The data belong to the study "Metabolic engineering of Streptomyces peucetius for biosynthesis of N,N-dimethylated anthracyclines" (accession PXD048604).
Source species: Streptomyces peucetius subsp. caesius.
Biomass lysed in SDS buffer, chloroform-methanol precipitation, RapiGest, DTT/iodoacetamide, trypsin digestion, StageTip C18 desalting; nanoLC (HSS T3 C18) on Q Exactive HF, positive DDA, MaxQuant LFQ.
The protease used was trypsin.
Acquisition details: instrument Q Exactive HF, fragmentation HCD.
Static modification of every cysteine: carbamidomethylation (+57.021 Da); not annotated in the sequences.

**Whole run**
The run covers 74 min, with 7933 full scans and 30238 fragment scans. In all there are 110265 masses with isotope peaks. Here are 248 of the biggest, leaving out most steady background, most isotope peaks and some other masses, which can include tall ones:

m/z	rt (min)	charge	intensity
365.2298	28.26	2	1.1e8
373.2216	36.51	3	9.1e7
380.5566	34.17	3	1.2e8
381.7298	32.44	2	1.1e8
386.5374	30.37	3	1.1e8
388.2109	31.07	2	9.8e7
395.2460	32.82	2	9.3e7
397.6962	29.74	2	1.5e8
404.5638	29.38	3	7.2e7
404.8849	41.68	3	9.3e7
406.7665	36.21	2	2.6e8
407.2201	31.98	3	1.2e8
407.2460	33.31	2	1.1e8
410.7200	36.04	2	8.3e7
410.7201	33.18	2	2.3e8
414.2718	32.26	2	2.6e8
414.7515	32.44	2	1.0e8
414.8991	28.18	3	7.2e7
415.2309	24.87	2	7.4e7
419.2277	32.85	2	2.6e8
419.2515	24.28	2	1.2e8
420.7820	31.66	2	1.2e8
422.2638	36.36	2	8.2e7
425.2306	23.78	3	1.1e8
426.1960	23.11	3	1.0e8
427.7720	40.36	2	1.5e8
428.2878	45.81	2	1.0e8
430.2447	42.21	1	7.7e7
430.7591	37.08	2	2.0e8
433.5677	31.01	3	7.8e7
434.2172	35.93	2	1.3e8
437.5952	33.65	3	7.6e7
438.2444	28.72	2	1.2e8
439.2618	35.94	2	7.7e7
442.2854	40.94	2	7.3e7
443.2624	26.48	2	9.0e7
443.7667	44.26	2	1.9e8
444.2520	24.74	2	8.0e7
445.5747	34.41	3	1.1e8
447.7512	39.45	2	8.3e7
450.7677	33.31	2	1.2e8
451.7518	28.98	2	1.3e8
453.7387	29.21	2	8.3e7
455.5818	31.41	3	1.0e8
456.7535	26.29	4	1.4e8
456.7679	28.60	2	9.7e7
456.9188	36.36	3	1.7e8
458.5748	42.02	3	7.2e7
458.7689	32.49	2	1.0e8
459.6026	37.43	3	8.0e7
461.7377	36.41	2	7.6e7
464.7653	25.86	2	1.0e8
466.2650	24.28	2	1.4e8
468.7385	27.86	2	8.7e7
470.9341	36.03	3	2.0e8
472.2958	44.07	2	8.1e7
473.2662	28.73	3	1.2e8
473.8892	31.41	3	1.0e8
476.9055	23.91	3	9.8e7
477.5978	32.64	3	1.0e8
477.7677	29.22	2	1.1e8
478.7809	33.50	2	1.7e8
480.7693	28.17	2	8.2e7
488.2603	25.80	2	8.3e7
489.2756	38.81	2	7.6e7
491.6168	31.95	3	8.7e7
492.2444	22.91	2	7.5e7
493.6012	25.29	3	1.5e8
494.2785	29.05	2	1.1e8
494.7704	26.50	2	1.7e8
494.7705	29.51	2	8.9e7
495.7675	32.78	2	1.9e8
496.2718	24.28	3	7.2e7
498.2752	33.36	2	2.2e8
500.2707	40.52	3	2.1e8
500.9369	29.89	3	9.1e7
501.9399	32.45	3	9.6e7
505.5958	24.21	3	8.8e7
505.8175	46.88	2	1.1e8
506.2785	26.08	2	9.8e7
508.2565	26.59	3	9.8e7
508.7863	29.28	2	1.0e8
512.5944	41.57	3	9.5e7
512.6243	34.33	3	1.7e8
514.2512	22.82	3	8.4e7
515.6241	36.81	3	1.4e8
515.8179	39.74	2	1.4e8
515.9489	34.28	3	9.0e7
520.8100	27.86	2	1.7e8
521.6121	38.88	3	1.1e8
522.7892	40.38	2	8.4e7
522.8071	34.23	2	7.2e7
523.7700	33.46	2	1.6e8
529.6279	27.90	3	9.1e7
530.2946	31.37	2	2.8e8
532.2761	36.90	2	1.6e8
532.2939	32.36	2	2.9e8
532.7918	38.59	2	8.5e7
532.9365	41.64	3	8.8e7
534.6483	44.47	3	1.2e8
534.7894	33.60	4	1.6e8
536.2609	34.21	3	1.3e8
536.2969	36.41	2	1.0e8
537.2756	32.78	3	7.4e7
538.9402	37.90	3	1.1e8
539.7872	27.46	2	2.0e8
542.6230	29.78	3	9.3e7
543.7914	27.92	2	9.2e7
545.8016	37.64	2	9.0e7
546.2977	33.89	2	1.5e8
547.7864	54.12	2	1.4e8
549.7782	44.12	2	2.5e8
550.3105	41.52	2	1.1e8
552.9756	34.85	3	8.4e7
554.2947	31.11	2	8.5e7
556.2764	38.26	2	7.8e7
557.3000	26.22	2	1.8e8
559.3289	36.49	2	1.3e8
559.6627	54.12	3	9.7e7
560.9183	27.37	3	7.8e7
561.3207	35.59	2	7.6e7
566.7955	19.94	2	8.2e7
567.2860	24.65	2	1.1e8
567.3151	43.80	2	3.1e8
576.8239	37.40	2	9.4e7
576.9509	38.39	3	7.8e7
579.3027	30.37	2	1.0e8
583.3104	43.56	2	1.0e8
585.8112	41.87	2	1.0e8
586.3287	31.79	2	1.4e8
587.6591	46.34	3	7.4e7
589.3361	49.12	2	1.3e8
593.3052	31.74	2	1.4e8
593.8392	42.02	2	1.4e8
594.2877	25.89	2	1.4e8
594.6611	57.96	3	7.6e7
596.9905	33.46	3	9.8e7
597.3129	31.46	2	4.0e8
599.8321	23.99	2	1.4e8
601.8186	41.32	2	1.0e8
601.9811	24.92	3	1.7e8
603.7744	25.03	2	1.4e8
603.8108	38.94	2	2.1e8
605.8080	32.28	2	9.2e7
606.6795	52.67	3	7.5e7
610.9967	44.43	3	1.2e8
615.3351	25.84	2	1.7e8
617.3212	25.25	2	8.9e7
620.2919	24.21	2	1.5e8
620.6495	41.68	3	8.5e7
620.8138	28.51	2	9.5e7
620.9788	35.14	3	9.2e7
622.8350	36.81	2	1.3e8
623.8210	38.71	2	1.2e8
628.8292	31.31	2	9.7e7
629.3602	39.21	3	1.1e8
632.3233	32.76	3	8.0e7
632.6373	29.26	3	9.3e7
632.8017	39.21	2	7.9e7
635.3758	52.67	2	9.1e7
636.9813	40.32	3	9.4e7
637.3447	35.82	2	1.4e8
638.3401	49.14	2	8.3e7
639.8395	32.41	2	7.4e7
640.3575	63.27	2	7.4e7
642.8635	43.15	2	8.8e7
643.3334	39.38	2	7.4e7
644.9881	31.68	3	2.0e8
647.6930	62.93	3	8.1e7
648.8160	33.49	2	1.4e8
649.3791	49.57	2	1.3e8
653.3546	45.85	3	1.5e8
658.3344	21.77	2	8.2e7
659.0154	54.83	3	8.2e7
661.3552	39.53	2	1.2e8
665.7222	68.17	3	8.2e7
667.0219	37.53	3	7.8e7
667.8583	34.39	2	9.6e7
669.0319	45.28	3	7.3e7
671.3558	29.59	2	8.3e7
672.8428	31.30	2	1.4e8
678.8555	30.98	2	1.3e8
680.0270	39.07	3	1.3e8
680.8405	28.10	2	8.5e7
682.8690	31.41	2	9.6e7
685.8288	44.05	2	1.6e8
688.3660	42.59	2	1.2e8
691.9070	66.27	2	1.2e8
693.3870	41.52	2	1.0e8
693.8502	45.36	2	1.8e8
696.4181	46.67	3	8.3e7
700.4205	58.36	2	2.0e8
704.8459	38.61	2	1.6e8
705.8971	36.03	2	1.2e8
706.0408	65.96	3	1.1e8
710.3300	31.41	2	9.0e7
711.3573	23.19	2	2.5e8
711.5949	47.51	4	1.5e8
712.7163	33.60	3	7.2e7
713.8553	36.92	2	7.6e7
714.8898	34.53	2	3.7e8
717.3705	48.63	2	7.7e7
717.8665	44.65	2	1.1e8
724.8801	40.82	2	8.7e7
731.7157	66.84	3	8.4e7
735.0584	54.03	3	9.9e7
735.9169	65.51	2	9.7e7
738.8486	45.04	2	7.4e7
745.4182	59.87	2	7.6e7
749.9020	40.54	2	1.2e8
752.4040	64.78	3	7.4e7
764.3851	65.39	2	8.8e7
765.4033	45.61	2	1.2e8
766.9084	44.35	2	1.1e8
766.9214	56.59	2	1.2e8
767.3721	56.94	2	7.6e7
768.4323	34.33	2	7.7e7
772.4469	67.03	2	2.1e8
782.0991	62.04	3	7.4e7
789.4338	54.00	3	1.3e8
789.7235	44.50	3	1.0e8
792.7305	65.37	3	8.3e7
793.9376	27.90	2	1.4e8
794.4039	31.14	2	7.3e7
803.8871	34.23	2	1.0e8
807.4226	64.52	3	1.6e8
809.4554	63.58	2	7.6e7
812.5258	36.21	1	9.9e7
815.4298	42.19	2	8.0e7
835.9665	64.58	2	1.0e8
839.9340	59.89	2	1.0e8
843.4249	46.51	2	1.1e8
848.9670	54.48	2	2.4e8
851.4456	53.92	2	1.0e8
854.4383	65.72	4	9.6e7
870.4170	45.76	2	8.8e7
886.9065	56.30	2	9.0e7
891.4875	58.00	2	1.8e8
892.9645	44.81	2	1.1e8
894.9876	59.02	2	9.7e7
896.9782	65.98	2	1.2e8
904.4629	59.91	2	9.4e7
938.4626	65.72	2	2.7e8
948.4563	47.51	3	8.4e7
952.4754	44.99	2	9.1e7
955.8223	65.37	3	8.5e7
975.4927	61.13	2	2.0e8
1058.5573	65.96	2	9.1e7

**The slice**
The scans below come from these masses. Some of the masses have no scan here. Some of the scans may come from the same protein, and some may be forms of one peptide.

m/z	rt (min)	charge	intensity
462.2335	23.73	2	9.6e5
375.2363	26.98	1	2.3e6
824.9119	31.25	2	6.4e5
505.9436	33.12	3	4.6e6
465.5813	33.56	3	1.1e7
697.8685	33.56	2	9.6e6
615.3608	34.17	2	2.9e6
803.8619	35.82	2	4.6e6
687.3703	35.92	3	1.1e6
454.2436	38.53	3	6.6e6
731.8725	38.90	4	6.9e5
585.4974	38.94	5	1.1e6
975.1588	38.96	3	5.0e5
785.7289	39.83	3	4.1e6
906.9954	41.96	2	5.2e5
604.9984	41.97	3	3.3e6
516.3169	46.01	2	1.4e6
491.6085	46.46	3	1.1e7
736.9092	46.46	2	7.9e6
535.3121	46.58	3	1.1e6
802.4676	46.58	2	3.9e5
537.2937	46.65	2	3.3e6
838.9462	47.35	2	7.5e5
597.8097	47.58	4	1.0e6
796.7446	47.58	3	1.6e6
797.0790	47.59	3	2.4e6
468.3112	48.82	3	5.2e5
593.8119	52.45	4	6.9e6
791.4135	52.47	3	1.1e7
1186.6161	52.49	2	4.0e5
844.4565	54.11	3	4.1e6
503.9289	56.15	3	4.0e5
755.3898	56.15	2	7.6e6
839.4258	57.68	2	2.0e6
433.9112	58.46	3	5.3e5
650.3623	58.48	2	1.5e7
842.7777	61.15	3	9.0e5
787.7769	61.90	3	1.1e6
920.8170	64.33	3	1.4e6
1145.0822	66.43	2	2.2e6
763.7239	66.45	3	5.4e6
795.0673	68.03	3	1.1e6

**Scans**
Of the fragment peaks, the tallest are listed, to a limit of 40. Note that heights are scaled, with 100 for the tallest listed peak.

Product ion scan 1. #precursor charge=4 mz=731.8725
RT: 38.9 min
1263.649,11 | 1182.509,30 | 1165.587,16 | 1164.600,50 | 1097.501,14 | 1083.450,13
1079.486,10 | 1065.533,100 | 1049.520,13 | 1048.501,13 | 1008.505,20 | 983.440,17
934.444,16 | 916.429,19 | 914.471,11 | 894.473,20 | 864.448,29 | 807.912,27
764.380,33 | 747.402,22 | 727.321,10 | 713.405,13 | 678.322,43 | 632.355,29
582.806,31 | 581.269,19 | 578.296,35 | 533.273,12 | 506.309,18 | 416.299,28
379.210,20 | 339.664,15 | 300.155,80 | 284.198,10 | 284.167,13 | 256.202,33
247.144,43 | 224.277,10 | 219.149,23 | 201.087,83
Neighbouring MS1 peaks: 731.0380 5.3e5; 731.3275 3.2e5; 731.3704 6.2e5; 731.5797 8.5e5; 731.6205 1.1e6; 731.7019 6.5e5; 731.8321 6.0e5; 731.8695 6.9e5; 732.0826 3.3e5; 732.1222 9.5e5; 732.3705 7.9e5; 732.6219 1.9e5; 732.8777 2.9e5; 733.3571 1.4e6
Explained peaks:
284.167  y2
713.405  y7
764.380  y14++
807.912  y15++
864.448  y16++
578.296  b5
934.444  b9
1097.501  b10
916.429  b9-H2O
1079.486  b10-H2O
Leading candidate: AIHQQPDGSYVLSVDRIDTDGTTVAHK with an M+1 precursor
Confidence: strong, 90%

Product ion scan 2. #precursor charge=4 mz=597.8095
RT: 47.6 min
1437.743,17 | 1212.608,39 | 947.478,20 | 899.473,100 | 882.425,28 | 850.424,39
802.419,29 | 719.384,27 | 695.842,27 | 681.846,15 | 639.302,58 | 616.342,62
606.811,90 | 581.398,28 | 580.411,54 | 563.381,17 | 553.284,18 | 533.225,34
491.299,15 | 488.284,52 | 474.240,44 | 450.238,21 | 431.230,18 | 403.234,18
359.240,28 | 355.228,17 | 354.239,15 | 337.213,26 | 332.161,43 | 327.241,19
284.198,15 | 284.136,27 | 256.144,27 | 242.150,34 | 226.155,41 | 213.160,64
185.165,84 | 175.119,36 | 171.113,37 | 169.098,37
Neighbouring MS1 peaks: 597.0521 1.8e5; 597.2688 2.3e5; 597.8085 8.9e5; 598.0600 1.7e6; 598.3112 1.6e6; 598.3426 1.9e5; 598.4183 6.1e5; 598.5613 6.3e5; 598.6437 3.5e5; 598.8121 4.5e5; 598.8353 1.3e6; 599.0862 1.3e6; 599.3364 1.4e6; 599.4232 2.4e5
Explained peaks:
175.119  y1
359.240  y3
488.284  y4
616.342  y5
802.419  y6
899.473  y7
450.238  y7++
213.160  b2
639.302  b11++
695.842  b12++
185.165  a2
Leading candidate: IVVTEM[+15.9949]EHHANLVPWQELAR
Confidence: very strong, 99%

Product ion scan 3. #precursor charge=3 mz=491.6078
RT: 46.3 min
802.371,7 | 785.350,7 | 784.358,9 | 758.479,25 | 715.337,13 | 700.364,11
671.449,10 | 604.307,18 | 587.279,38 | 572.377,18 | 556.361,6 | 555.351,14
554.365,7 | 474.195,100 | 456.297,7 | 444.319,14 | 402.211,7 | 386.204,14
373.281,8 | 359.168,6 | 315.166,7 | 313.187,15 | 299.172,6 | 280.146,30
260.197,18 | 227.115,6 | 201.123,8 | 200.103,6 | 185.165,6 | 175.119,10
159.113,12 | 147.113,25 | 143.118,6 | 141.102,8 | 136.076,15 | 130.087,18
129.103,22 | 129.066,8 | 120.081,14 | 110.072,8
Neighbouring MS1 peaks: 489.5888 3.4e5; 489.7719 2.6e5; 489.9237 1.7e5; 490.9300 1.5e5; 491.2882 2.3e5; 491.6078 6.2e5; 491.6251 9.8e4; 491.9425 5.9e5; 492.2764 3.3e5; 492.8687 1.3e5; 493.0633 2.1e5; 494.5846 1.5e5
Explained peaks:
147.113  y1
260.197  y2
373.281  y3
444.319  y4
572.377  y5
671.449  y6
758.479  y7
359.168  b3
474.195  b4
587.279  b5
715.337  b6
802.371  b7
129.103  y1-H2O
130.087  y1-NH3
555.351  y5-NH3
227.115  b2-NH3
784.358  b7-H2O
785.350  b7-NH3
200.103  internal QA
299.172  internal VQA
313.187  internal QAL
315.166  internal QSV
386.204  internal SVQA
Leading candidate: SRDDLQSVQALLK
Confidence: very strong, 99%

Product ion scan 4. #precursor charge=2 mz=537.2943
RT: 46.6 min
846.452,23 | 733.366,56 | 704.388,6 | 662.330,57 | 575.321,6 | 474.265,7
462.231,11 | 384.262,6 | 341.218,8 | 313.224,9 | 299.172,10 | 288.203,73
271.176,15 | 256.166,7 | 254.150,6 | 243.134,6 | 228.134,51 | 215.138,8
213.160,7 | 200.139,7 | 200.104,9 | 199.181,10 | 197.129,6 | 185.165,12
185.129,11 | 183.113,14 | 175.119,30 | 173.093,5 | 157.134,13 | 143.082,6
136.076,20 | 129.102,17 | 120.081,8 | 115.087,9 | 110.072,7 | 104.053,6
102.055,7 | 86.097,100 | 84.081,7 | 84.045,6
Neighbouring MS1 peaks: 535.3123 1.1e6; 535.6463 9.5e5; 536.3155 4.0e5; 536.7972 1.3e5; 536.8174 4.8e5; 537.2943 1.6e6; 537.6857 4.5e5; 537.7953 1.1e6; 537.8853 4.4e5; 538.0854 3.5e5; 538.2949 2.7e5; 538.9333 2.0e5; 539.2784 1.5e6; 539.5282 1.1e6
Explained peaks:
175.119  y1
288.203  y2
474.265  y4
662.330  y6
733.366  y7
846.452  y8
228.134  b3
341.218  b4
271.176  y2-NH3
200.139  a3
313.224  a4
157.134  internal LA-CO
185.129  internal LA
185.165  internal VL-CO
213.160  internal VL
86.097  imm(L/I)
104.053  imm(M)
Leading candidate: AGVLAGMADLR
Confidence: very strong, 99%

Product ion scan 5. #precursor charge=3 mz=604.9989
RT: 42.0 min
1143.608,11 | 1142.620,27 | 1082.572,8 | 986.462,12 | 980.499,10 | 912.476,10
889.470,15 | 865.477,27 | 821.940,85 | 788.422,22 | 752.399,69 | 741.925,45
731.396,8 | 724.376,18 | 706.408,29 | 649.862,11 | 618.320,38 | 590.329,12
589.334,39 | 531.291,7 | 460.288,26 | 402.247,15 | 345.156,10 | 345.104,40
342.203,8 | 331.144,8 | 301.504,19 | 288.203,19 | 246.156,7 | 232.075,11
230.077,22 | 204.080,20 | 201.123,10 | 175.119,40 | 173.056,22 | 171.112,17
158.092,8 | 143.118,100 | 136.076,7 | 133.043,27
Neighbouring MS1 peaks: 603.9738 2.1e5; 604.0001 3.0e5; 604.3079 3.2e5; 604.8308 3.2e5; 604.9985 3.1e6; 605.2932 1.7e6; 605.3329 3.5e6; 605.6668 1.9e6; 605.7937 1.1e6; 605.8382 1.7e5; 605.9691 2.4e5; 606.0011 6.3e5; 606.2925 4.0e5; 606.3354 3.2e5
Explained peaks:
175.119  y1
288.203  y2
402.247  y3
531.291  y4
618.320  y5
731.396  y6
788.422  y7
889.470  y8
1142.620  y11
649.862  y12++
706.408  y13++
741.925  y14++
821.940  y15++
171.112  b2
331.144  b3
1082.572  b11
158.092  y1-NH3
589.334  b12-H2O++
143.118  a2
201.123  internal VT
204.080  internal CA-CO
232.075  internal CA
133.043  imm(C(cam))
Leading candidate: GICAIRPGVTGLSENIR
Confidence: very strong, 99%
Further peaks fit a co-eluting peptide: DGGDLYETLAR, charge 2, m/z 605.29; its peaks: b2 173.056, b3 230.077, y2 246.156, b4 345.104, y4 460.288, y6 752.399, y7 865.477, y8 980.499

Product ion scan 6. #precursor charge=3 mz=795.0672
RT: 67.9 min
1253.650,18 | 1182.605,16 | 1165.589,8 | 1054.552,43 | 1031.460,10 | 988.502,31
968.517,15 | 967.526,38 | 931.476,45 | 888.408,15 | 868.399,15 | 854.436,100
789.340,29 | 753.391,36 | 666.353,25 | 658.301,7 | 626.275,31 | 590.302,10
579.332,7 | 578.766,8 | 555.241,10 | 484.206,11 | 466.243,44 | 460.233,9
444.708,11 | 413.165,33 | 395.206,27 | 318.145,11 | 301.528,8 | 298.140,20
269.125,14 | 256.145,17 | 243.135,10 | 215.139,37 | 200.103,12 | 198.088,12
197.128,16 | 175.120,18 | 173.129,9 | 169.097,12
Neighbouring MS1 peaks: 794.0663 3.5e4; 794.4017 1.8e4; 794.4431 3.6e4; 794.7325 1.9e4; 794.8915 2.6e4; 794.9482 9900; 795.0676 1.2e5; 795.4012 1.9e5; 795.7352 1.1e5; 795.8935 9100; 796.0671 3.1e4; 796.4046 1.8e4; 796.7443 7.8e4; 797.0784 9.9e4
Explained peaks:
175.120  y1
395.206  y3
466.243  y4
579.332  y5
666.353  y6
753.391  y7
854.436  y8
967.526  y9
1054.552  y10
1182.605  y11
1253.650  y12
243.135  b2
868.399  b9
1031.460  b10
1165.589  y11-NH3
215.139  a2
169.097  internal PA
200.103  internal AQ
298.140  internal PAE
413.165  internal PAED
484.206  internal PAEDA
555.241  internal PAEDAA
Leading candidate: ELPAEDAAAYVAQSITSSLAGYR
Confidence: very strong, 99%
Protein: Putative repressor (dnrO, Q54822)

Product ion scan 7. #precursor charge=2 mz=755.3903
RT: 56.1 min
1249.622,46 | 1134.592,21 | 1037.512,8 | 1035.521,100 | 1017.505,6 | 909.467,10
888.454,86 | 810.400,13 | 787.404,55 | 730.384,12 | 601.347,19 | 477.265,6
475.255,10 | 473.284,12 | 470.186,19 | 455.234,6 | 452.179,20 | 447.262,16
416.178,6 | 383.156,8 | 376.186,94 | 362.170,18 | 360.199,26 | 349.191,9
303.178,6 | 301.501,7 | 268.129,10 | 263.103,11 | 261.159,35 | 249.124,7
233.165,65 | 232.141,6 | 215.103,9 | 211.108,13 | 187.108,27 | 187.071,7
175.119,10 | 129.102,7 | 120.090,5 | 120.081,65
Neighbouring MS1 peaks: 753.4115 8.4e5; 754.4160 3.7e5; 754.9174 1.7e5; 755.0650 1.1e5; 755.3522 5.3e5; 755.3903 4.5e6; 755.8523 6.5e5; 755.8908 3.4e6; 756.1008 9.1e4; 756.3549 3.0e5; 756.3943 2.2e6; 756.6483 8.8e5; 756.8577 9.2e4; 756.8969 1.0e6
Explained peaks:
175.119  y1
232.141  y2
303.178  y3
360.199  y4
473.284  y5
601.347  y6
730.384  y7
787.404  y8
888.454  y9
1035.521  y10
1134.592  y11
1249.622  y12
261.159  b2
376.186  b3
475.255  b4
1017.505  y10-H2O
233.165  a2
447.262  a4
187.071  internal GE
187.108  internal DV-CO
215.103  internal DV
249.124  internal FT
263.103  internal FD
362.170  internal FDV
416.178  internal TGEQ
120.081  imm(F)
Leading candidate: LFDVFTGEQIGAGR
Confidence: very strong, 99%

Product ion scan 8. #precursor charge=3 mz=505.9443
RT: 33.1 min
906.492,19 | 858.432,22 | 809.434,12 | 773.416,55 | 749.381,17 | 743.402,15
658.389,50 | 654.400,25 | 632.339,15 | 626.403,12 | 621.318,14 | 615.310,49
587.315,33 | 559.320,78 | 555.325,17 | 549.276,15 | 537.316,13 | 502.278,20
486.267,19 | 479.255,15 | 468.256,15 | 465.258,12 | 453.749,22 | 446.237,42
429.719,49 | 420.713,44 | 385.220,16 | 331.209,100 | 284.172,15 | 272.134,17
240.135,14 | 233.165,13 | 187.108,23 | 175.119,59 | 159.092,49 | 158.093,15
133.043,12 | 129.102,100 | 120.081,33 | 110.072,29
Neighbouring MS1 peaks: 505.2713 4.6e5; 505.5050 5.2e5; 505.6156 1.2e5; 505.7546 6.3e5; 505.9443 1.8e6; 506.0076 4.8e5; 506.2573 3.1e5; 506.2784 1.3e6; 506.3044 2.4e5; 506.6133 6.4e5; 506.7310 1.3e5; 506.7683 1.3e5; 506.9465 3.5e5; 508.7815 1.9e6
Explained peaks:
175.119  y1
331.209  y3
446.237  y4
559.320  y5
658.389  y6
773.416  y7
272.134  b2
385.220  b3
486.267  b4
615.310  b5
743.402  b6
858.432  b7
429.719  b7++
479.255  b8++
158.093  y1-NH3
468.256  b4-H2O
420.713  b7-H2O++
587.315  a5
Leading candidate: RDITEKDVLDGVR
Confidence: very strong, 99%
Protein: DsrE family protein (OGH68_16870, A0ABY6I8G5)

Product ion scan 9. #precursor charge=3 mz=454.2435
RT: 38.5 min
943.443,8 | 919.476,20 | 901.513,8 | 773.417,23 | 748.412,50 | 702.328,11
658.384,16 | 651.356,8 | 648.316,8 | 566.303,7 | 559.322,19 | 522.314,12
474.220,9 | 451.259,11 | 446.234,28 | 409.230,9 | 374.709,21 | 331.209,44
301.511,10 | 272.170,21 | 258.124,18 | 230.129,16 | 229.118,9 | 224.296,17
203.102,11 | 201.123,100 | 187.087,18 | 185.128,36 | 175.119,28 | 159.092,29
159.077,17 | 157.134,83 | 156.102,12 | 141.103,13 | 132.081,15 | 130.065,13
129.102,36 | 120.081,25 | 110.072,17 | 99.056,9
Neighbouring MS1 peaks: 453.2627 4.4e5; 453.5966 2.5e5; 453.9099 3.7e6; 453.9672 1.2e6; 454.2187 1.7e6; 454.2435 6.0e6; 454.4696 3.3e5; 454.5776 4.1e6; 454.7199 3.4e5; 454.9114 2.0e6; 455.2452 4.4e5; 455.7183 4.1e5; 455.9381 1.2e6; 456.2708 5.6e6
Explained peaks:
175.119  y1
331.209  y3
446.234  y4
559.322  y5
658.384  y6
773.417  y7
901.513  y8
451.259  y8++
566.303  y10++
229.118  b2
702.328  b6
201.123  a2
474.220  internal TEKD
Leading candidate: DITEKDVLDGVR with an M+1 precursor
Confidence: very strong, 99%
Protein: DsrE family protein (OGH68_16870, A0ABY6I8G5)

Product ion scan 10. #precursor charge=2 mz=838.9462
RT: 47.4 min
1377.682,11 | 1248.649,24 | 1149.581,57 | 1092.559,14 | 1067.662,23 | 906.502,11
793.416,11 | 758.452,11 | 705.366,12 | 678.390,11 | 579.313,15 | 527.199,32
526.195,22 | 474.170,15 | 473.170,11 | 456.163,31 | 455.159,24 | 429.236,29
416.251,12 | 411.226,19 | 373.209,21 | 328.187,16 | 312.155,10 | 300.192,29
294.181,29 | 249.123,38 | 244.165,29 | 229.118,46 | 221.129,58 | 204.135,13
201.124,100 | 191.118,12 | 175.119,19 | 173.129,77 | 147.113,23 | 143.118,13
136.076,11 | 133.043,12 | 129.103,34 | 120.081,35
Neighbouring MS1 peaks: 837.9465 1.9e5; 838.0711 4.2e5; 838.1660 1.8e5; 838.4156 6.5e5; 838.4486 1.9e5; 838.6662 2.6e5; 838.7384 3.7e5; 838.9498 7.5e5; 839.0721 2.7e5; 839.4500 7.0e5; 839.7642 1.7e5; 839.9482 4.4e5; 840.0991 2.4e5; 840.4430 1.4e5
Explained peaks:
147.113  y1
244.165  y2
416.251  y4
579.313  y5
678.390  y6
793.416  y7
906.502  y8
1092.559  y10
1149.581  y11
1248.649  y12
1377.682  y13
201.124  b2
300.192  b3
429.236  b4
129.103  y1-H2O
411.226  b4-H2O
173.129  a2
229.118  internal VE
328.187  internal VVE
136.076  imm(Y)
Leading candidate: TVVEVGGEIDVYTAPK
Confidence: very strong, 99%
Protein: Anti-sigma factor antagonist (OGH68_20160, A0ABY6ICG2)

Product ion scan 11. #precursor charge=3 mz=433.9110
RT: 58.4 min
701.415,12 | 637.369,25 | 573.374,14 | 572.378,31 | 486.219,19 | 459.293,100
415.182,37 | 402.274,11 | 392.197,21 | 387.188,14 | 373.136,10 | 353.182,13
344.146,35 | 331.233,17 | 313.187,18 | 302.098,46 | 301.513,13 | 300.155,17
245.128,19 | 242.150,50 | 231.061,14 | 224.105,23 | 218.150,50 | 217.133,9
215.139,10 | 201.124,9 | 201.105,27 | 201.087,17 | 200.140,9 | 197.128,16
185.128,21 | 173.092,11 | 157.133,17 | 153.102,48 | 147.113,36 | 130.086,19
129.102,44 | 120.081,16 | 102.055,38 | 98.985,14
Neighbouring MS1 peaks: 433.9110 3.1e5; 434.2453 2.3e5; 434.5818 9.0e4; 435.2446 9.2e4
Explained peaks:
147.113  y1
218.150  y2
331.233  y3
402.274  y4
459.293  y5
572.378  y6
701.415  y7
344.146  b3
415.182  b4
129.102  y1-H2O
130.086  y1-NH3
200.140  y2-H2O
201.124  a2
387.188  a4
242.150  internal LGA
300.155  internal DAL
302.098  internal DDA
313.187  internal GALA
102.055  imm(E)
Leading candidate: IDDALAELGALAK
Confidence: very strong, 99%

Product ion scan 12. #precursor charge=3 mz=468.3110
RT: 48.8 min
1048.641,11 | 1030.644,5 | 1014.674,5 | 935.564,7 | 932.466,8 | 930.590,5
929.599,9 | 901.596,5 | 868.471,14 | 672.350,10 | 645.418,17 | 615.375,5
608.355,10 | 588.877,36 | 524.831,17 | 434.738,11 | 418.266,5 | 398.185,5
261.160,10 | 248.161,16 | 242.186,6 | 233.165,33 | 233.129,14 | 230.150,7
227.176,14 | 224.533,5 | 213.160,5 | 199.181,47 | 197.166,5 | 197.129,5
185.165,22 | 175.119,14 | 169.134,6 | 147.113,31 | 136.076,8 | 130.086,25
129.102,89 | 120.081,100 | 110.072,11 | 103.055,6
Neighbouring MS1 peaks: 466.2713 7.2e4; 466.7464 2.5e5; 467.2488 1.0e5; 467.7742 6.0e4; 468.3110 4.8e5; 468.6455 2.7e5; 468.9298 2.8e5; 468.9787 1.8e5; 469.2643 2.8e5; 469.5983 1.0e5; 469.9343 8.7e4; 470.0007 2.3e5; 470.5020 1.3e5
Explained peaks:
147.113  y1
248.161  y2
418.266  y4
935.564  y8
1048.641  y9
524.831  y9++
588.877  y10++
645.418  y11++
227.176  b2
129.102  y1-H2O
130.086  y1-NH3
230.150  y2-H2O
615.375  y6-NH3
1030.644  y9-H2O
169.134  b3-H2O++
199.181  a2
233.165  internal IF-CO
242.186  internal LK
261.160  internal IF
120.081  imm(F)
Leading candidate: ILKIFRITGLTK
Confidence: very strong, 99%
Protein: Anti-sigma factor antagonist (OGH68_20160, A0ABY6ICG2)

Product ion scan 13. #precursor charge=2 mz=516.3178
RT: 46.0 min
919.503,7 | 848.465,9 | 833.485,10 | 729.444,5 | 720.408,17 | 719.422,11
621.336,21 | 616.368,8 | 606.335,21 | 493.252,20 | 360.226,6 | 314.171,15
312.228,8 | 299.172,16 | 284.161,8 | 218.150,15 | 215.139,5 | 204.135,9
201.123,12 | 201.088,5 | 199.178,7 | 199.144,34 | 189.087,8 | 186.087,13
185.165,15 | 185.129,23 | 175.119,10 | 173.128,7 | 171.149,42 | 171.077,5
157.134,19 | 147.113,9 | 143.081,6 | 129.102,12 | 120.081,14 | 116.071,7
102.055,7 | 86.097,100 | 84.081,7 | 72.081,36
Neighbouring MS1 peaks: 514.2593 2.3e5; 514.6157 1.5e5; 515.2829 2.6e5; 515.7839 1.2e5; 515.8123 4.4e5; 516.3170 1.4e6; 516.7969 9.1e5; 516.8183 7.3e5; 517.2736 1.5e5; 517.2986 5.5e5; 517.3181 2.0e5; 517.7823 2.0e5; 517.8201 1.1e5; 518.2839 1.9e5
Explained peaks:
147.113  y1
204.135  y2
360.226  y4
621.336  y7
720.408  y8
833.485  y9
199.144  b2
312.228  b3
129.102  y1-H2O
171.149  a2
72.081  imm(V)
84.081  imm(K-NH3)
86.097  imm(L/I)
120.081  imm(F)
Leading candidate: VVIVGGFGVGK
Confidence: very strong, 99%
Protein: ATP/GTP-binding protein (OGH68_28955, A0ABY6IHC5)
Further peaks fit a co-eluting peptide: IAELIGNFR, charge 2, m/z 516.80; its peaks: y1 175.119, b2 185.129, b3 314.171, y4 493.252, y5 606.335, y6 719.422, y7 848.465, y8 919.503

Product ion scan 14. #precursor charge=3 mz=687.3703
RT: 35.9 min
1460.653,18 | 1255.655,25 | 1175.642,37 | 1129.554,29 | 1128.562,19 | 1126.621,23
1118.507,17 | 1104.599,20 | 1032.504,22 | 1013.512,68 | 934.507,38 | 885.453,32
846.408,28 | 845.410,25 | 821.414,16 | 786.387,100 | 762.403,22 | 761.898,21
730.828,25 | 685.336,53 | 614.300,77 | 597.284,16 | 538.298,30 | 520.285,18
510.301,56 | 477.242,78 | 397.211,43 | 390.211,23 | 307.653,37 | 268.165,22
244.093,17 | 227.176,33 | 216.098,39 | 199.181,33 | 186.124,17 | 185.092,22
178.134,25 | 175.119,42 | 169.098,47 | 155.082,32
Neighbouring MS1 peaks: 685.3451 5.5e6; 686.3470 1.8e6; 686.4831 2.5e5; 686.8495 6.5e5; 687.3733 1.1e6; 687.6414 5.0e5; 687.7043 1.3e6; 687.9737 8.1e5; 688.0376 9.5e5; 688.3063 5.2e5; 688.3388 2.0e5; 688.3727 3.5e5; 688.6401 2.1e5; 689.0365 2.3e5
Explained peaks:
175.119  y1
390.211  y4
477.242  y5
614.300  y6
307.653  y6++
685.336  y7
786.387  y8
885.453  y9
1013.512  y11
1255.655  y13
761.898  y16++
227.176  b2
538.298  b5
934.507  b9
1104.599  b11
1175.642  b12
520.285  b5-H2O
199.181  a2
510.301  a5
169.098  internal PA
216.098  internal SAG
268.165  internal PAV
397.211  internal PAVE
762.403  y16++ 13C
Leading candidate: LLSSHPAVEIGAVTAHSSAGR
Confidence: very strong, 99%

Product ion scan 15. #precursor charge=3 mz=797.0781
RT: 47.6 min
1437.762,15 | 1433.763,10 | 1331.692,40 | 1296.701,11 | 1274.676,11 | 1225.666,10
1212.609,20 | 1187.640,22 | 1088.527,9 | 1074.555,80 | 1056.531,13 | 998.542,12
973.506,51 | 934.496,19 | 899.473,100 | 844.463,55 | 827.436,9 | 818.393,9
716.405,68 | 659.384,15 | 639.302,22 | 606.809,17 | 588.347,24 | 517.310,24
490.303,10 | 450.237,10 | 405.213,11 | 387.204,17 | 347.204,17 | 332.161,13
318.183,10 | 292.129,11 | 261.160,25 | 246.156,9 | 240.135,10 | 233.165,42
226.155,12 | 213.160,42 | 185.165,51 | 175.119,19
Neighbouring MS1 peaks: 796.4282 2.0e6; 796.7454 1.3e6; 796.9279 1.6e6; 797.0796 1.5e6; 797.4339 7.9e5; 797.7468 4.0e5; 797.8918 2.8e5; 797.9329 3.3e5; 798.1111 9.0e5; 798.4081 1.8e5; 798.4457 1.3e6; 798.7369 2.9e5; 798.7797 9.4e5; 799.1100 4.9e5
Explained peaks:
175.119  y1
246.156  y2
899.473  y7
450.237  y7++
998.542  y8
1225.666  y10
1296.701  y11
1433.763  y12
1088.527  y18++
213.160  b2
818.393  b7
639.302  b11++
1056.531  y18-CH4SO++
185.165  a2
Leading candidate: IVVTEM[+15.9949]EHHANLVPWQELAR with an M+1 precursor
Confidence: very strong, 99%

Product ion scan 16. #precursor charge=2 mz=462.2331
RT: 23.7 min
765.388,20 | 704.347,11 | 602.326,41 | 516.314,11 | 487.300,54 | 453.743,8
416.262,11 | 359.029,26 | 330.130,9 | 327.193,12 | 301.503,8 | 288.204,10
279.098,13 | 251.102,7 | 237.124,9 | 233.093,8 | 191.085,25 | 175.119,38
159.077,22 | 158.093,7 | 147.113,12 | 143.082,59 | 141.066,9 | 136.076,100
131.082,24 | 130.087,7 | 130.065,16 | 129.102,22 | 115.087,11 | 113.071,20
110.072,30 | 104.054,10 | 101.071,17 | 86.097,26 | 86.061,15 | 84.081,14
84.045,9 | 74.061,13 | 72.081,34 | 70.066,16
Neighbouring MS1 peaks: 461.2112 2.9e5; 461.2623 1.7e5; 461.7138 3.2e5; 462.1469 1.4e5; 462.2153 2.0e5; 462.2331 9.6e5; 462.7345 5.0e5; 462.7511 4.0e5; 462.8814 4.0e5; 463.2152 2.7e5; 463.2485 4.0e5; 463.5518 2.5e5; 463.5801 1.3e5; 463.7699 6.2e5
Explained peaks:
175.119  y1
288.204  y2
416.262  y3
487.300  y4
602.326  y5
765.388  y6
159.077  b2
158.093  y1-NH3
141.066  b2-H2O
131.082  a2
251.102  internal YD-CO
279.098  internal YD
74.061  imm(T)
84.045  imm(Q-NH3)
86.097  imm(L/I)
101.071  imm(Q)
136.076  imm(Y)
Leading candidate: GTYDAQLR
Confidence: very strong, 99%

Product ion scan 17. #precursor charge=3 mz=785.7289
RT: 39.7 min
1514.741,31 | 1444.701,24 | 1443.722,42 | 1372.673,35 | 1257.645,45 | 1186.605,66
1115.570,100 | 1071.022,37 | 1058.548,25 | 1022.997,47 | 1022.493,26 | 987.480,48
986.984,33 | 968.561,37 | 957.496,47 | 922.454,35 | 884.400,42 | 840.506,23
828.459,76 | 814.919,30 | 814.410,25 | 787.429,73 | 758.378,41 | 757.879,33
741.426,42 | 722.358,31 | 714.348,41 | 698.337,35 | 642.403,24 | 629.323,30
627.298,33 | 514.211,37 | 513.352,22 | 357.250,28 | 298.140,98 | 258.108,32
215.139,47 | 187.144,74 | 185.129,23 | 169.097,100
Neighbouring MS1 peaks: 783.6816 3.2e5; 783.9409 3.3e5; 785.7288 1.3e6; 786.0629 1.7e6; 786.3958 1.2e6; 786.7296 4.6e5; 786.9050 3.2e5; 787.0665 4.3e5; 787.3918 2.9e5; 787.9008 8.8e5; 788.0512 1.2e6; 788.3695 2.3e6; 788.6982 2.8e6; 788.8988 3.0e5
Explained peaks:
357.250  y3
513.352  y4
828.459  y7
957.496  y8
1058.548  y9
1115.570  y10
1186.605  y11
1257.645  y12
629.323  y12++
1372.673  y13
1443.722  y14
722.358  y14++
1514.741  y15
757.879  y15++
814.410  y16++
922.454  y18++
986.984  y19++
1022.493  y20++
1071.022  y21++
714.348  y21+++
215.139  b2
187.144  a2
169.097  internal PA
185.129  internal LA
258.108  internal AAD
298.140  internal PAE
514.211  internal PAESE
627.298  internal PAESEL
758.378  y15++ 13C
814.919  y16++ 13C
987.480  y19++ 13C
1022.997  y20++ 13C
Leading candidate: LTPAESELAADAAGTEGEERPIK
Confidence: very strong, 99%

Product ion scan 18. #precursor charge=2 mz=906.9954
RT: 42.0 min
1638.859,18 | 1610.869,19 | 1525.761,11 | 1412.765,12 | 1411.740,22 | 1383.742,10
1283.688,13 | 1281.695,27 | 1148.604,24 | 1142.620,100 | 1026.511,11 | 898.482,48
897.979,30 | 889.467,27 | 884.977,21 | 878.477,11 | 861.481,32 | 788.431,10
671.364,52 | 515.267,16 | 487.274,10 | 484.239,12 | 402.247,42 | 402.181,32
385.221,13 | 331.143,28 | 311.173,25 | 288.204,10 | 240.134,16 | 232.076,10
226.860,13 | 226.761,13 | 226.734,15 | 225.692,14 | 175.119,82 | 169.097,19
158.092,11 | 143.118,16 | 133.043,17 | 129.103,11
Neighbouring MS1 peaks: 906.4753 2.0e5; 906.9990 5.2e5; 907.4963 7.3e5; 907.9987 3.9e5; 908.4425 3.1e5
Same neutral mass as scan 5, at another charge and at about the same time. The peaks in common include scan 5's b3, y1, y2, y3, y7, y8 and y11.
Explained peaks:
175.119  y1
288.204  y2
402.247  y3
788.431  y7
889.467  y8
1142.620  y11
878.477  y16++
331.143  b3
402.181  b4
515.267  b5
671.364  b6
1411.740  b14
1525.761  b15
1638.859  b16
158.092  y1-NH3
385.221  y3-NH3
1281.695  y12-NH3
143.118  a2
487.274  a5
1383.742  a14
1610.869  a16
897.979  prec-H2O++
898.482  prec-NH3++
232.076  internal CA
133.043  imm(C(cam))
Leading candidate: GICAIRPGVTGLSENIR
Confidence: very strong, 99%

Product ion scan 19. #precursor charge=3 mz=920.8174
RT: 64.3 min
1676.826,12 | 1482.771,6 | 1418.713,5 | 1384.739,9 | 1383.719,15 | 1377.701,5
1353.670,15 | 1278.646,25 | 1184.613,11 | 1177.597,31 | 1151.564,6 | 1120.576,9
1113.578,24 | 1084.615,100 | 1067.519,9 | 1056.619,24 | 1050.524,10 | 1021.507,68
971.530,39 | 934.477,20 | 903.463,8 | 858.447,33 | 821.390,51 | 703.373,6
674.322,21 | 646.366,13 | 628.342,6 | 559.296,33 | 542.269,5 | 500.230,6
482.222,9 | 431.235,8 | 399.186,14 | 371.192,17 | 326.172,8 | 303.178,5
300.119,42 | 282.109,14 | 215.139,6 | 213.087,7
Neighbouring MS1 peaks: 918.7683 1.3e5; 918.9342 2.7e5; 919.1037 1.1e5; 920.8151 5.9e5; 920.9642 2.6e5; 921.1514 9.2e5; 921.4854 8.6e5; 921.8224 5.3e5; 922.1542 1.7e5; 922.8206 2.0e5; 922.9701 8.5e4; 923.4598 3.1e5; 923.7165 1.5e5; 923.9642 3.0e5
Explained peaks:
303.178  y2
431.235  y3
559.296  y4
674.322  y5
821.390  y6
934.477  y7
1021.507  y8
1120.576  y9
1177.597  y10
1278.646  y11
1377.701  y12
1676.826  y15
646.366  b5
858.447  b7
971.530  b8
1084.615  b9
1383.719  b12
542.269  y4-NH3
1056.619  a9
213.087  internal PD
282.109  internal PSD-H2O
300.119  internal PSD
326.172  internal PDL
399.186  internal PSDV
Leading candidate: RIQFTPDLLPSDVTGVSIFDQQQR
Confidence: very strong, 99%

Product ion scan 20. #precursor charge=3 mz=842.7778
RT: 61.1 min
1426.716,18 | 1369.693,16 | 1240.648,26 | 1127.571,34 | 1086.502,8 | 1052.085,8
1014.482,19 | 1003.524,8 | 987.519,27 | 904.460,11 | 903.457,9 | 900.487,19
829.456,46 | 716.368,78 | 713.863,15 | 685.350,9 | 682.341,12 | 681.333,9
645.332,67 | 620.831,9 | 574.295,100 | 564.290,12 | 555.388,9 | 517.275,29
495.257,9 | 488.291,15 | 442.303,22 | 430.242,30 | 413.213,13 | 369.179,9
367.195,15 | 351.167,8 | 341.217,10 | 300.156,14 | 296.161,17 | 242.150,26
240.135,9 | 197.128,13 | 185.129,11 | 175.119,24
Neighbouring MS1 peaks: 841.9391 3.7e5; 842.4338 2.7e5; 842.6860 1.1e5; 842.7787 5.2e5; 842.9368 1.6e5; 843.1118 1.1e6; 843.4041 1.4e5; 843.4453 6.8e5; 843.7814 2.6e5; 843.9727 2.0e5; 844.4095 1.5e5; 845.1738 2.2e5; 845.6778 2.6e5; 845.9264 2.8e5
Explained peaks: none
Leading candidate: no confident match

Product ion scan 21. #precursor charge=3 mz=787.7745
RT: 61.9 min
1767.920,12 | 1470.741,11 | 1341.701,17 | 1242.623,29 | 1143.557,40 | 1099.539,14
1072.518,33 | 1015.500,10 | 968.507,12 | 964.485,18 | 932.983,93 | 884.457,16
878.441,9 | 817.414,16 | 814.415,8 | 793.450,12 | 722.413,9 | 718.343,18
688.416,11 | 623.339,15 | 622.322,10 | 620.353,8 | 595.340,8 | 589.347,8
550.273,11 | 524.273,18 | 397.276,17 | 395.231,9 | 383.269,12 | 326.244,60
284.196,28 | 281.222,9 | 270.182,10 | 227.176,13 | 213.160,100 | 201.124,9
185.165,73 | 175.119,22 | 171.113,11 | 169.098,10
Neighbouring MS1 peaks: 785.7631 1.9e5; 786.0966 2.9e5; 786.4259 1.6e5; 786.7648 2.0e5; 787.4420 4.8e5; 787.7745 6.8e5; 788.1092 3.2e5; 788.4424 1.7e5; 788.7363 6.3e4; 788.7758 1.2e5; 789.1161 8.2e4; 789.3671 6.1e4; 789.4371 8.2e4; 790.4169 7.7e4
Explained peaks:
175.119  y1
620.353  y6
878.441  y8
1015.500  y9
1072.518  y10
1143.557  y11
1242.623  y12
1341.701  y13
1470.741  y14
1767.920  y17
884.457  y17++
932.983  y18++
968.507  y19++
213.160  b2
326.244  b3
185.165  a2
169.098  internal AP
171.113  internal VA
201.124  internal SL
227.176  internal LL
270.182  internal VVA
284.196  internal LVA
395.231  internal PPSL
524.273  internal PPSLE
623.339  internal PPSLEV
Leading candidate: VLLVAPPSLEVVAGHEEVAGFAR with an M+1 precursor
Confidence: very strong, 99%

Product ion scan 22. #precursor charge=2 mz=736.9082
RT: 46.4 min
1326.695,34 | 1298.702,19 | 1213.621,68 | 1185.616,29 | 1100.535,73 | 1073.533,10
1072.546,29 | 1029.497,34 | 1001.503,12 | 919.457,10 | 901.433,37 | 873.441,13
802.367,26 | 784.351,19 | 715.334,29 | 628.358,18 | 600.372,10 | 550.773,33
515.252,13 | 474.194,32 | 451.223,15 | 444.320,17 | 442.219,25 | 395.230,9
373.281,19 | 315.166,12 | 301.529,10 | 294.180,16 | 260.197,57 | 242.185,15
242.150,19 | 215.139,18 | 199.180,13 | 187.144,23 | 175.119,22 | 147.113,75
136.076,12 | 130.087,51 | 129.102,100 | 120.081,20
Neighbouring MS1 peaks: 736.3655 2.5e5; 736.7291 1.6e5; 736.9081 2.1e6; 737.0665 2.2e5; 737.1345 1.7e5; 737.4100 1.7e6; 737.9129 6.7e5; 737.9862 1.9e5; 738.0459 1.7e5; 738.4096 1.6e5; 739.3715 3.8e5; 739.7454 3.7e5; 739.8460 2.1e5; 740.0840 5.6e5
Same neutral mass as scan 3, at another charge and at about the same time. The peaks in common include that scan's b4, b6, b7, y1, y2, y3 and y4.
Explained peaks:
147.113  y1
260.197  y2
373.281  y3
444.320  y4
474.194  b4
715.334  b6
802.367  b7
901.433  b8
451.223  b8++
1029.497  b9
515.252  b9++
1100.535  b10
550.773  b10++
1213.621  b11
1326.695  b12
129.102  y1-H2O
130.087  y1-NH3
242.185  y2-H2O
784.351  b7-H2O
442.219  b8-H2O++
873.441  a8
1001.503  a9
1072.546  a10
1185.616  a11
1298.702  a12
242.150  internal LQ
315.166  internal QSV
Leading candidate: SRDDLQSVQALLK
Confidence: very strong, 99%

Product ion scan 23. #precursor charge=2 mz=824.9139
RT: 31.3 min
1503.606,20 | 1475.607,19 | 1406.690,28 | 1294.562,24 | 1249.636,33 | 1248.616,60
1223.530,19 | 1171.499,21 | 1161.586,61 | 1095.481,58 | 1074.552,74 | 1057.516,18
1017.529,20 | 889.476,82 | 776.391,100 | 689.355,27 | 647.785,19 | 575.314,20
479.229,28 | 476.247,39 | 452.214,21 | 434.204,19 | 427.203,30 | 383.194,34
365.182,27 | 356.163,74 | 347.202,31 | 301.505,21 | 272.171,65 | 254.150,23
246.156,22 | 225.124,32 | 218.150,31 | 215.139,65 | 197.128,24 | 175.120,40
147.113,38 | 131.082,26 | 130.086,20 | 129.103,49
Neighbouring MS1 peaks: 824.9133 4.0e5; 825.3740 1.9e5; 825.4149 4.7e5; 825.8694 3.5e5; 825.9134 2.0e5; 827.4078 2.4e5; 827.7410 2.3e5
Explained peaks:
175.120  y1
246.156  y2
347.202  y3
476.247  y4
575.314  y5
689.355  y6
776.391  y7
889.476  y8
1017.529  y9
1074.552  y10
1161.586  y11
1248.616  y12
1406.690  y14
1057.516  y10-NH3
225.124  b2-H2O
383.194  b4-H2O
215.139  a2
Leading candidate: ELGTSSGQLSNVETAR
Confidence: very strong, 99%
Protein: Helix-turn-helix transcriptional regulator (OGH68_17140, A0ABY6IA20)

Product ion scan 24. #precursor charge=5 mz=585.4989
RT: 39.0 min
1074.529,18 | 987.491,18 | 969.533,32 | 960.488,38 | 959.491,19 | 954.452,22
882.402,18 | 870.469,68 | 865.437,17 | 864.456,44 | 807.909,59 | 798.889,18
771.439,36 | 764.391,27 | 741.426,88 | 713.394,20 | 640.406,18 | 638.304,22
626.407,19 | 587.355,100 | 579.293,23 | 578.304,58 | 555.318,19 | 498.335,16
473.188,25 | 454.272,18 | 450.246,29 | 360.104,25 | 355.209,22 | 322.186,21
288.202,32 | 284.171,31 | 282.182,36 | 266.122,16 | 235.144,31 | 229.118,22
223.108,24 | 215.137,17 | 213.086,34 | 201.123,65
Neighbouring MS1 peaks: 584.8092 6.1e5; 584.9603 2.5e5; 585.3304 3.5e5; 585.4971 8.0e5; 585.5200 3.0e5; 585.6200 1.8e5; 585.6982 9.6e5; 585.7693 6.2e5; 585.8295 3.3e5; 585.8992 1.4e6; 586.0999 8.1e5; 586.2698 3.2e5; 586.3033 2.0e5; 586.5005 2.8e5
Explained peaks:
284.171  y2
355.209  y3
454.272  y4
555.318  y5
713.394  y7
579.293  y11++
764.391  y14++
807.909  y15++
864.456  y16++
322.186  b3
450.246  b4
578.304  b5
Leading candidate: AIHQQPDGSYVLSVDRIDTDGTTVAHK
Confidence: strong, 90%

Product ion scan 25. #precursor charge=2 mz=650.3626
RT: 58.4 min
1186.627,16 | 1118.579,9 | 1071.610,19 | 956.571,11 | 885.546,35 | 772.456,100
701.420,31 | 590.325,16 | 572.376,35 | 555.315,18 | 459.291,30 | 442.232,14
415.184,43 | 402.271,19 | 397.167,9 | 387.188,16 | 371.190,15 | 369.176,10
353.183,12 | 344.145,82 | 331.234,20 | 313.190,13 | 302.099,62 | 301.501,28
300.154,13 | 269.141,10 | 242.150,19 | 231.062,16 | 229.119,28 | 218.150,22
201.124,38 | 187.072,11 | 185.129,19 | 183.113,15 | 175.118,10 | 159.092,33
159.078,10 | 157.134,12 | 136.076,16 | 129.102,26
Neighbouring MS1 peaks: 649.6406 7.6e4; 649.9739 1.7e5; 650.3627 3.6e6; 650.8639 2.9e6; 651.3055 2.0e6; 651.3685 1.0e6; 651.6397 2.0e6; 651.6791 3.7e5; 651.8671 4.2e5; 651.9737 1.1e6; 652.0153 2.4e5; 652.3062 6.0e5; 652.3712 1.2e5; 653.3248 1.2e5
Same neutral mass as scan 11, at another charge and at about the same time. The peaks in common include scan 11's b3, b4, y2, y3, y4, y5, y6 and y7.
Explained peaks:
218.150  y2
331.234  y3
402.271  y4
459.291  y5
572.376  y6
701.420  y7
772.456  y8
885.546  y9
956.571  y10
1071.610  y11
1186.627  y12
229.119  b2
344.145  b3
415.184  b4
129.102  y1-H2O
397.167  b4-H2O
201.124  a2
387.188  a4
157.134  internal AL-CO
159.078  internal DA-CO
185.129  internal AL
187.072  internal DA
231.062  internal DD
242.150  internal LGA
300.154  internal DAL
302.099  internal DDA
371.190  internal DALA
Leading candidate: IDDALAELGALAK
Confidence: very strong, 99%

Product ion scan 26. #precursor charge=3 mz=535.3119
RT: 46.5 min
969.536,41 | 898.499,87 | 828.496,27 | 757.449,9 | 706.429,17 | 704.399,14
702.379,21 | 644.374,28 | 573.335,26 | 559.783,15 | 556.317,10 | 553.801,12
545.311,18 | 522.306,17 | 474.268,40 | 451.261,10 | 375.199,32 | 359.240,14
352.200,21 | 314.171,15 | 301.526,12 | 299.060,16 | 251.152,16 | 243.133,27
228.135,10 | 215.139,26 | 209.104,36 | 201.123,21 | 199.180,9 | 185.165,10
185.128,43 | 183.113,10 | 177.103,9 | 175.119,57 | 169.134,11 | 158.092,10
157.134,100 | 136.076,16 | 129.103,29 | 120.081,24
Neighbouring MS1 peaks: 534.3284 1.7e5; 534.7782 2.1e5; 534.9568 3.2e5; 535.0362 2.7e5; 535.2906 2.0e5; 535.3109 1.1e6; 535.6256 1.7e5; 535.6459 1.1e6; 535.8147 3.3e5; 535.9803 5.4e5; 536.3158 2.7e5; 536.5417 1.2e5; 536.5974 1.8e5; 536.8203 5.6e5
Explained peaks:
175.119  y1
375.199  y3
474.268  y4
573.335  y5
702.379  y6
898.499  y8
969.536  y9
553.801  y10++
185.128  b2
706.429  b7
158.092  y1-NH3
157.134  a2
183.113  internal VT-H2O
201.123  internal VT
209.104  internal HA
215.139  internal TL
251.152  internal LH
352.200  internal TLH
Leading candidate: ALVTLHAPVEVVAER
Confidence: very strong, 99%
Protein: Putative repressor (dnrO, Q54822)

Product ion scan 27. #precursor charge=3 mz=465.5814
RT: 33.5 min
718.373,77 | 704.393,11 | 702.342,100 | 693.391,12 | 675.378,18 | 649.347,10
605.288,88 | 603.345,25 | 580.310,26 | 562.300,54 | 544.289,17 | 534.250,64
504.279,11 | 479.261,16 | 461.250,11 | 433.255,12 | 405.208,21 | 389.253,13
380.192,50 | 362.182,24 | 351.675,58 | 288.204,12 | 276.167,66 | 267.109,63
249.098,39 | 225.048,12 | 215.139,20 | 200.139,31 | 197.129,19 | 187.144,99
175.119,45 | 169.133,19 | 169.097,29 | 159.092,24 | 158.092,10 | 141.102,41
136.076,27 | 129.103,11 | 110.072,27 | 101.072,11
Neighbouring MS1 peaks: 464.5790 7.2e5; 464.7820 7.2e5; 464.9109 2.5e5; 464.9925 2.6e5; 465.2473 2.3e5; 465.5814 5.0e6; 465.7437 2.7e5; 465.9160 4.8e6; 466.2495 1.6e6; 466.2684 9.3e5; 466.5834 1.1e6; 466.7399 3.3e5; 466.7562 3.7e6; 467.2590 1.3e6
Explained peaks:
175.119  y1
276.167  y2
405.208  y3
534.250  y4
605.288  y5
702.342  y6
351.675  y6++
267.109  b2
380.192  b3
479.261  b4
580.310  b5
693.391  b6
158.092  y1-NH3
249.098  b2-H2O
362.182  b3-H2O
461.250  b4-H2O
562.300  b5-H2O
675.378  b6-H2O
141.102  internal PA-CO
169.097  internal PA
187.144  internal TL-CO
197.129  internal TL-H2O
215.139  internal TL
110.072  imm(H)
Leading candidate: EHLVTLPAEETR
Confidence: very strong, 99%

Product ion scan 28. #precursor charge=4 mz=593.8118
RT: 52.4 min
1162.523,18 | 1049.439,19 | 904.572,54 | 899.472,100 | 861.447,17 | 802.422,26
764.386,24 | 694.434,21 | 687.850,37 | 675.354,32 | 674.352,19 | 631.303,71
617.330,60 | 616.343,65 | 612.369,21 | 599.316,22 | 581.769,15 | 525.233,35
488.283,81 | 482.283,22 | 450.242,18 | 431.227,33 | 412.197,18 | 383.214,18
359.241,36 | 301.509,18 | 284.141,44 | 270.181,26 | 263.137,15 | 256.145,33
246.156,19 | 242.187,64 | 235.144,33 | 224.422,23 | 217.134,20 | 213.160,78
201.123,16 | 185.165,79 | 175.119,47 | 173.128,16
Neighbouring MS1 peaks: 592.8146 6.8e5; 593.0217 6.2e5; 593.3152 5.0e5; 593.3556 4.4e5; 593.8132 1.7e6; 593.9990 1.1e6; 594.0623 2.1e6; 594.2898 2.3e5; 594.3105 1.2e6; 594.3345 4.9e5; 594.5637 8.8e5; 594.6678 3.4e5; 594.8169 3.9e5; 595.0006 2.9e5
Relative to scan 2, this peptide measures about 15.99 Da lighter. The peaks in common include that scan's b2, y1, y3, y4, y5, y6, y7 and y7++. Moved by the same mass, divided by the ion's charge: scan 2's b11++ to 631.303, b12++ to 687.850.
Explained peaks:
175.119  y1
246.156  y2
359.241  y3
488.283  y4
616.343  y5
802.422  y6
899.472  y7
450.242  y7++
213.160  b2
631.303  b11++
687.850  b12++
599.316  y5-NH3
185.165  a2
173.128  internal VT-CO
201.123  internal VT
256.145  internal PW-CO
284.141  internal PW
412.197  internal PWQ
Leading candidate: IVVTEMEHHANLVPWQELAR
Confidence: very strong, 99%

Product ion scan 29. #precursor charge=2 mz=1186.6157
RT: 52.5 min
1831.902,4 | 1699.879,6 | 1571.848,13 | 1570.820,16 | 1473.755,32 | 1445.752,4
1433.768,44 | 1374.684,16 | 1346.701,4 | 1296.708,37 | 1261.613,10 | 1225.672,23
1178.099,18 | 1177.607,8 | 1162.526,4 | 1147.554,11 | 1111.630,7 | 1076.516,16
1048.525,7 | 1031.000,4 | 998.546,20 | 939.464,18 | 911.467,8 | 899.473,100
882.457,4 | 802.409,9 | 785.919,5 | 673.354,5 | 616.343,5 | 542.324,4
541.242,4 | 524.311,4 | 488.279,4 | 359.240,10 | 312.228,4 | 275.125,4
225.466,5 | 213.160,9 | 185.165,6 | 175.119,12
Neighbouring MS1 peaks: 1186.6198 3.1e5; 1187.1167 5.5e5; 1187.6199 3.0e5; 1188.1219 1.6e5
The same neutral mass as scan 28, in a different charge state and at about the same time. Recurring here: scan 28's b2, y1, y3, y4, y5 and y7.
Explained peaks:
175.119  y1
359.240  y3
488.279  y4
616.343  y5
899.473  y7
998.546  y8
1111.630  y9
1225.672  y10
1296.708  y11
1433.768  y12
1699.879  y14
1031.000  y17++
213.160  b2
312.228  b3
542.324  b5
673.354  b6
802.409  b7
939.464  b8
1076.516  b9
1147.554  b10
1261.613  b11
1374.684  b12
1473.755  b13
1570.820  b14
785.919  b14++
882.457  y7-NH3
524.311  b5-H2O
185.165  a2
911.467  a8
1048.525  a9
1445.752  a13
1177.607  prec-H2O++
1178.099  prec-NH3++
275.125  internal HH
541.242  internal PWQE
Leading candidate: IVVTEMEHHANLVPWQELAR
Confidence: very strong, 99%

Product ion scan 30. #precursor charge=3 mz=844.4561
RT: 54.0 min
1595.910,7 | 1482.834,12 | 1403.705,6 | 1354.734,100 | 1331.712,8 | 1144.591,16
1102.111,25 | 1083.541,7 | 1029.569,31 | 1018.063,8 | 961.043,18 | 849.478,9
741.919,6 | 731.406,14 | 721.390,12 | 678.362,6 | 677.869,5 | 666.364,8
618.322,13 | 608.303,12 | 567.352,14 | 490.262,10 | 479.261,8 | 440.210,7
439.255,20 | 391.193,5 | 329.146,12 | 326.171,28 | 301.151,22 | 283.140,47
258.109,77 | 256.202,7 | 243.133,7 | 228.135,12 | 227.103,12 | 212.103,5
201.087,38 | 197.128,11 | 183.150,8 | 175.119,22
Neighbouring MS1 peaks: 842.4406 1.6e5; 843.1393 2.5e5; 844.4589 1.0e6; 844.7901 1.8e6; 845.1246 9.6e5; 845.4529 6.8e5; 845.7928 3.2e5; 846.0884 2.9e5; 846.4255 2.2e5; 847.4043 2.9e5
Explained peaks:
175.119  y1
391.193  y3
490.262  y4
618.322  y5
731.406  y6
1029.569  y10
1144.591  y11
1354.734  y13
677.869  y13++
1482.834  y14
741.919  y14++
1595.910  y15
961.043  y18++
1018.063  y19++
1102.111  y21++
201.087  b2
258.109  b3
329.146  b4
301.151  y5-NH3++
197.128  internal PV
212.103  internal NP
228.135  internal QV
243.133  internal EL
283.140  internal PAN
326.171  internal PVE
439.255  internal PVEL
479.261  internal PANPV
567.352  internal PVELK
608.303  internal PANPVE
Leading candidate: AEGAPANPVELKPIDGGALLQVTDR
Confidence: very strong, 99%

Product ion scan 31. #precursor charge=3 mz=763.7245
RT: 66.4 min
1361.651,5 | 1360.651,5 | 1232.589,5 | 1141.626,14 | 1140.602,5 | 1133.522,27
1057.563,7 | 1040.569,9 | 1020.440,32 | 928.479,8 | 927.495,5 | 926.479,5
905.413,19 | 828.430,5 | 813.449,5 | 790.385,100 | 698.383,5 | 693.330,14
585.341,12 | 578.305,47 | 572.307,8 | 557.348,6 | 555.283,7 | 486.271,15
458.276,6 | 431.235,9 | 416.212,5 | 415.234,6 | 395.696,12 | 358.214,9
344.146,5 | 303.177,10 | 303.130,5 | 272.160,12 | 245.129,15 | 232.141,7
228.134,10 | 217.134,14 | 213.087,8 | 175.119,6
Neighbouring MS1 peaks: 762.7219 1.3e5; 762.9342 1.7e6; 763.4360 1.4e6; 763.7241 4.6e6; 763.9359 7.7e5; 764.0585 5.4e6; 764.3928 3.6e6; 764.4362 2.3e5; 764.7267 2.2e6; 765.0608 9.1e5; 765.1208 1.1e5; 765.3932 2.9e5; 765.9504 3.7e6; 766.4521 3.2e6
Explained peaks:
175.119  y1
232.141  y2
303.177  y3
431.235  y4
578.305  y5
693.330  y6
790.385  y7
395.696  y7++
905.413  y8
1020.440  y9
1133.522  y10
1232.589  y11
1360.651  y13
572.307  b6
1057.563  b11
555.283  b6-NH3
213.087  internal DP
217.134  internal PF-CO
228.134  internal NL
245.129  internal PF
303.130  internal STN
344.146  internal LDD
358.214  internal LPF
415.234  internal PFLG
416.212  internal STNL
486.271  internal PFLGA
585.341  internal PFLGAV
1361.651  y13 13C
Leading candidate: GVSTNLPFLGAVLDDPDFQAGR
Confidence: very strong, 99%

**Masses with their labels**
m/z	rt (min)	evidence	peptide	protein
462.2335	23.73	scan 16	GTYDAQLR	-
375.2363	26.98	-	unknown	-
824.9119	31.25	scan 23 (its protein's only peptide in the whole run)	ELGTSSGQLSNVETAR	Helix-turn-helix transcriptional regulator (A0ABY6IA20) (rests on one peptide)
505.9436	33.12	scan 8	RDITEKDVLDGVR	DsrE family protein (A0ABY6I8G5)
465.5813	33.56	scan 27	EHLVTLPAEETR	-
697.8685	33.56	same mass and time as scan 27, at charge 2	EHLVTLPAEETR	-
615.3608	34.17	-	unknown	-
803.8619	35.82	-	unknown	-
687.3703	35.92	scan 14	LLSSHPAVEIGAVTAHSSAGR	-
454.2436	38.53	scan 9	DITEKDVLDGVR with an M+1 precursor	DsrE family protein (A0ABY6I8G5)
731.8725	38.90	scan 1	AIHQQPDGSYVLSVDRIDTDGTTVAHK with an M+1 precursor	-
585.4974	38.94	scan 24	AIHQQPDGSYVLSVDRIDTDGTTVAHK	-
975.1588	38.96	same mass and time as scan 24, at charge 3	AIHQQPDGSYVLSVDRIDTDGTTVAHK	-
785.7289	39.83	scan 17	LTPAESELAADAAGTEGEERPIK	-
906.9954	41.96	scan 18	GICAIRPGVTGLSENIR	-
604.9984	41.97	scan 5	GICAIRPGVTGLSENIR	-
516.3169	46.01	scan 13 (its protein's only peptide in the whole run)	VVIVGGFGVGK	ATP/GTP-binding protein (A0ABY6IHC5) (rests on one peptide)
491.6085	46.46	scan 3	SRDDLQSVQALLK	-
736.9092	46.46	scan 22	SRDDLQSVQALLK	-
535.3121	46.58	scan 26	ALVTLHAPVEVVAER	dnrO
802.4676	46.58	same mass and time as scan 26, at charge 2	ALVTLHAPVEVVAER	dnrO
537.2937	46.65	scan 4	AGVLAGMADLR	-
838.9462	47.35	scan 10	TVVEVGGEIDVYTAPK	Anti-sigma factor antagonist (A0ABY6ICG2)
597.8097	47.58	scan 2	IVVTEM[+15.9949]EHHANLVPWQELAR	-
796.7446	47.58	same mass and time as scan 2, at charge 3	IVVTEM[+15.9949]EHHANLVPWQELAR	-
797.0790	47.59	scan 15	IVVTEM[+15.9949]EHHANLVPWQELAR with an M+1 precursor	-
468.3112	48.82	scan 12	ILKIFRITGLTK	Anti-sigma factor antagonist (A0ABY6ICG2)
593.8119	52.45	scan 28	IVVTEMEHHANLVPWQELAR	-
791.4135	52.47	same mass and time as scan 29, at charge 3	IVVTEMEHHANLVPWQELAR	-
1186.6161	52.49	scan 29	IVVTEMEHHANLVPWQELAR	-
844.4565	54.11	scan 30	AEGAPANPVELKPIDGGALLQVTDR	-
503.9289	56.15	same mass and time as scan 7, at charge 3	LFDVFTGEQIGAGR	-
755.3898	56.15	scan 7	LFDVFTGEQIGAGR	-
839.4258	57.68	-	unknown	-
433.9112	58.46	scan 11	IDDALAELGALAK	-
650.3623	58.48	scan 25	IDDALAELGALAK	-
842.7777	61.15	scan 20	unknown	-
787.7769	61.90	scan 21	VLLVAPPSLEVVAGHEEVAGFAR with an M+1 precursor	-
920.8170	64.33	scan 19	RIQFTPDLLPSDVTGVSIFDQQQR	-
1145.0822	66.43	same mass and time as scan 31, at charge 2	GVSTNLPFLGAVLDDPDFQAGR	-
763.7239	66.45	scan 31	GVSTNLPFLGAVLDDPDFQAGR	-
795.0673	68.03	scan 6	ELPAEDAAAYVAQSITSSLAGYR	dnrO

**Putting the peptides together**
- Scans 6 and 26: 2 peptides of Putative repressor (dnrO, Q54822). These scans cover residues 217-254 of its 340 residues.
- Scans 8 and 9: 2 peptides of DsrE family protein (OGH68_16870, A0ABY6I8G5). These scans cover residues 87-99 of its 120 residues.
- Scans 10 and 12: 2 peptides of Anti-sigma factor antagonist (OGH68_20160, A0ABY6ICG2). These scans cover residues 18-33 and 90-101 of its 117 residues.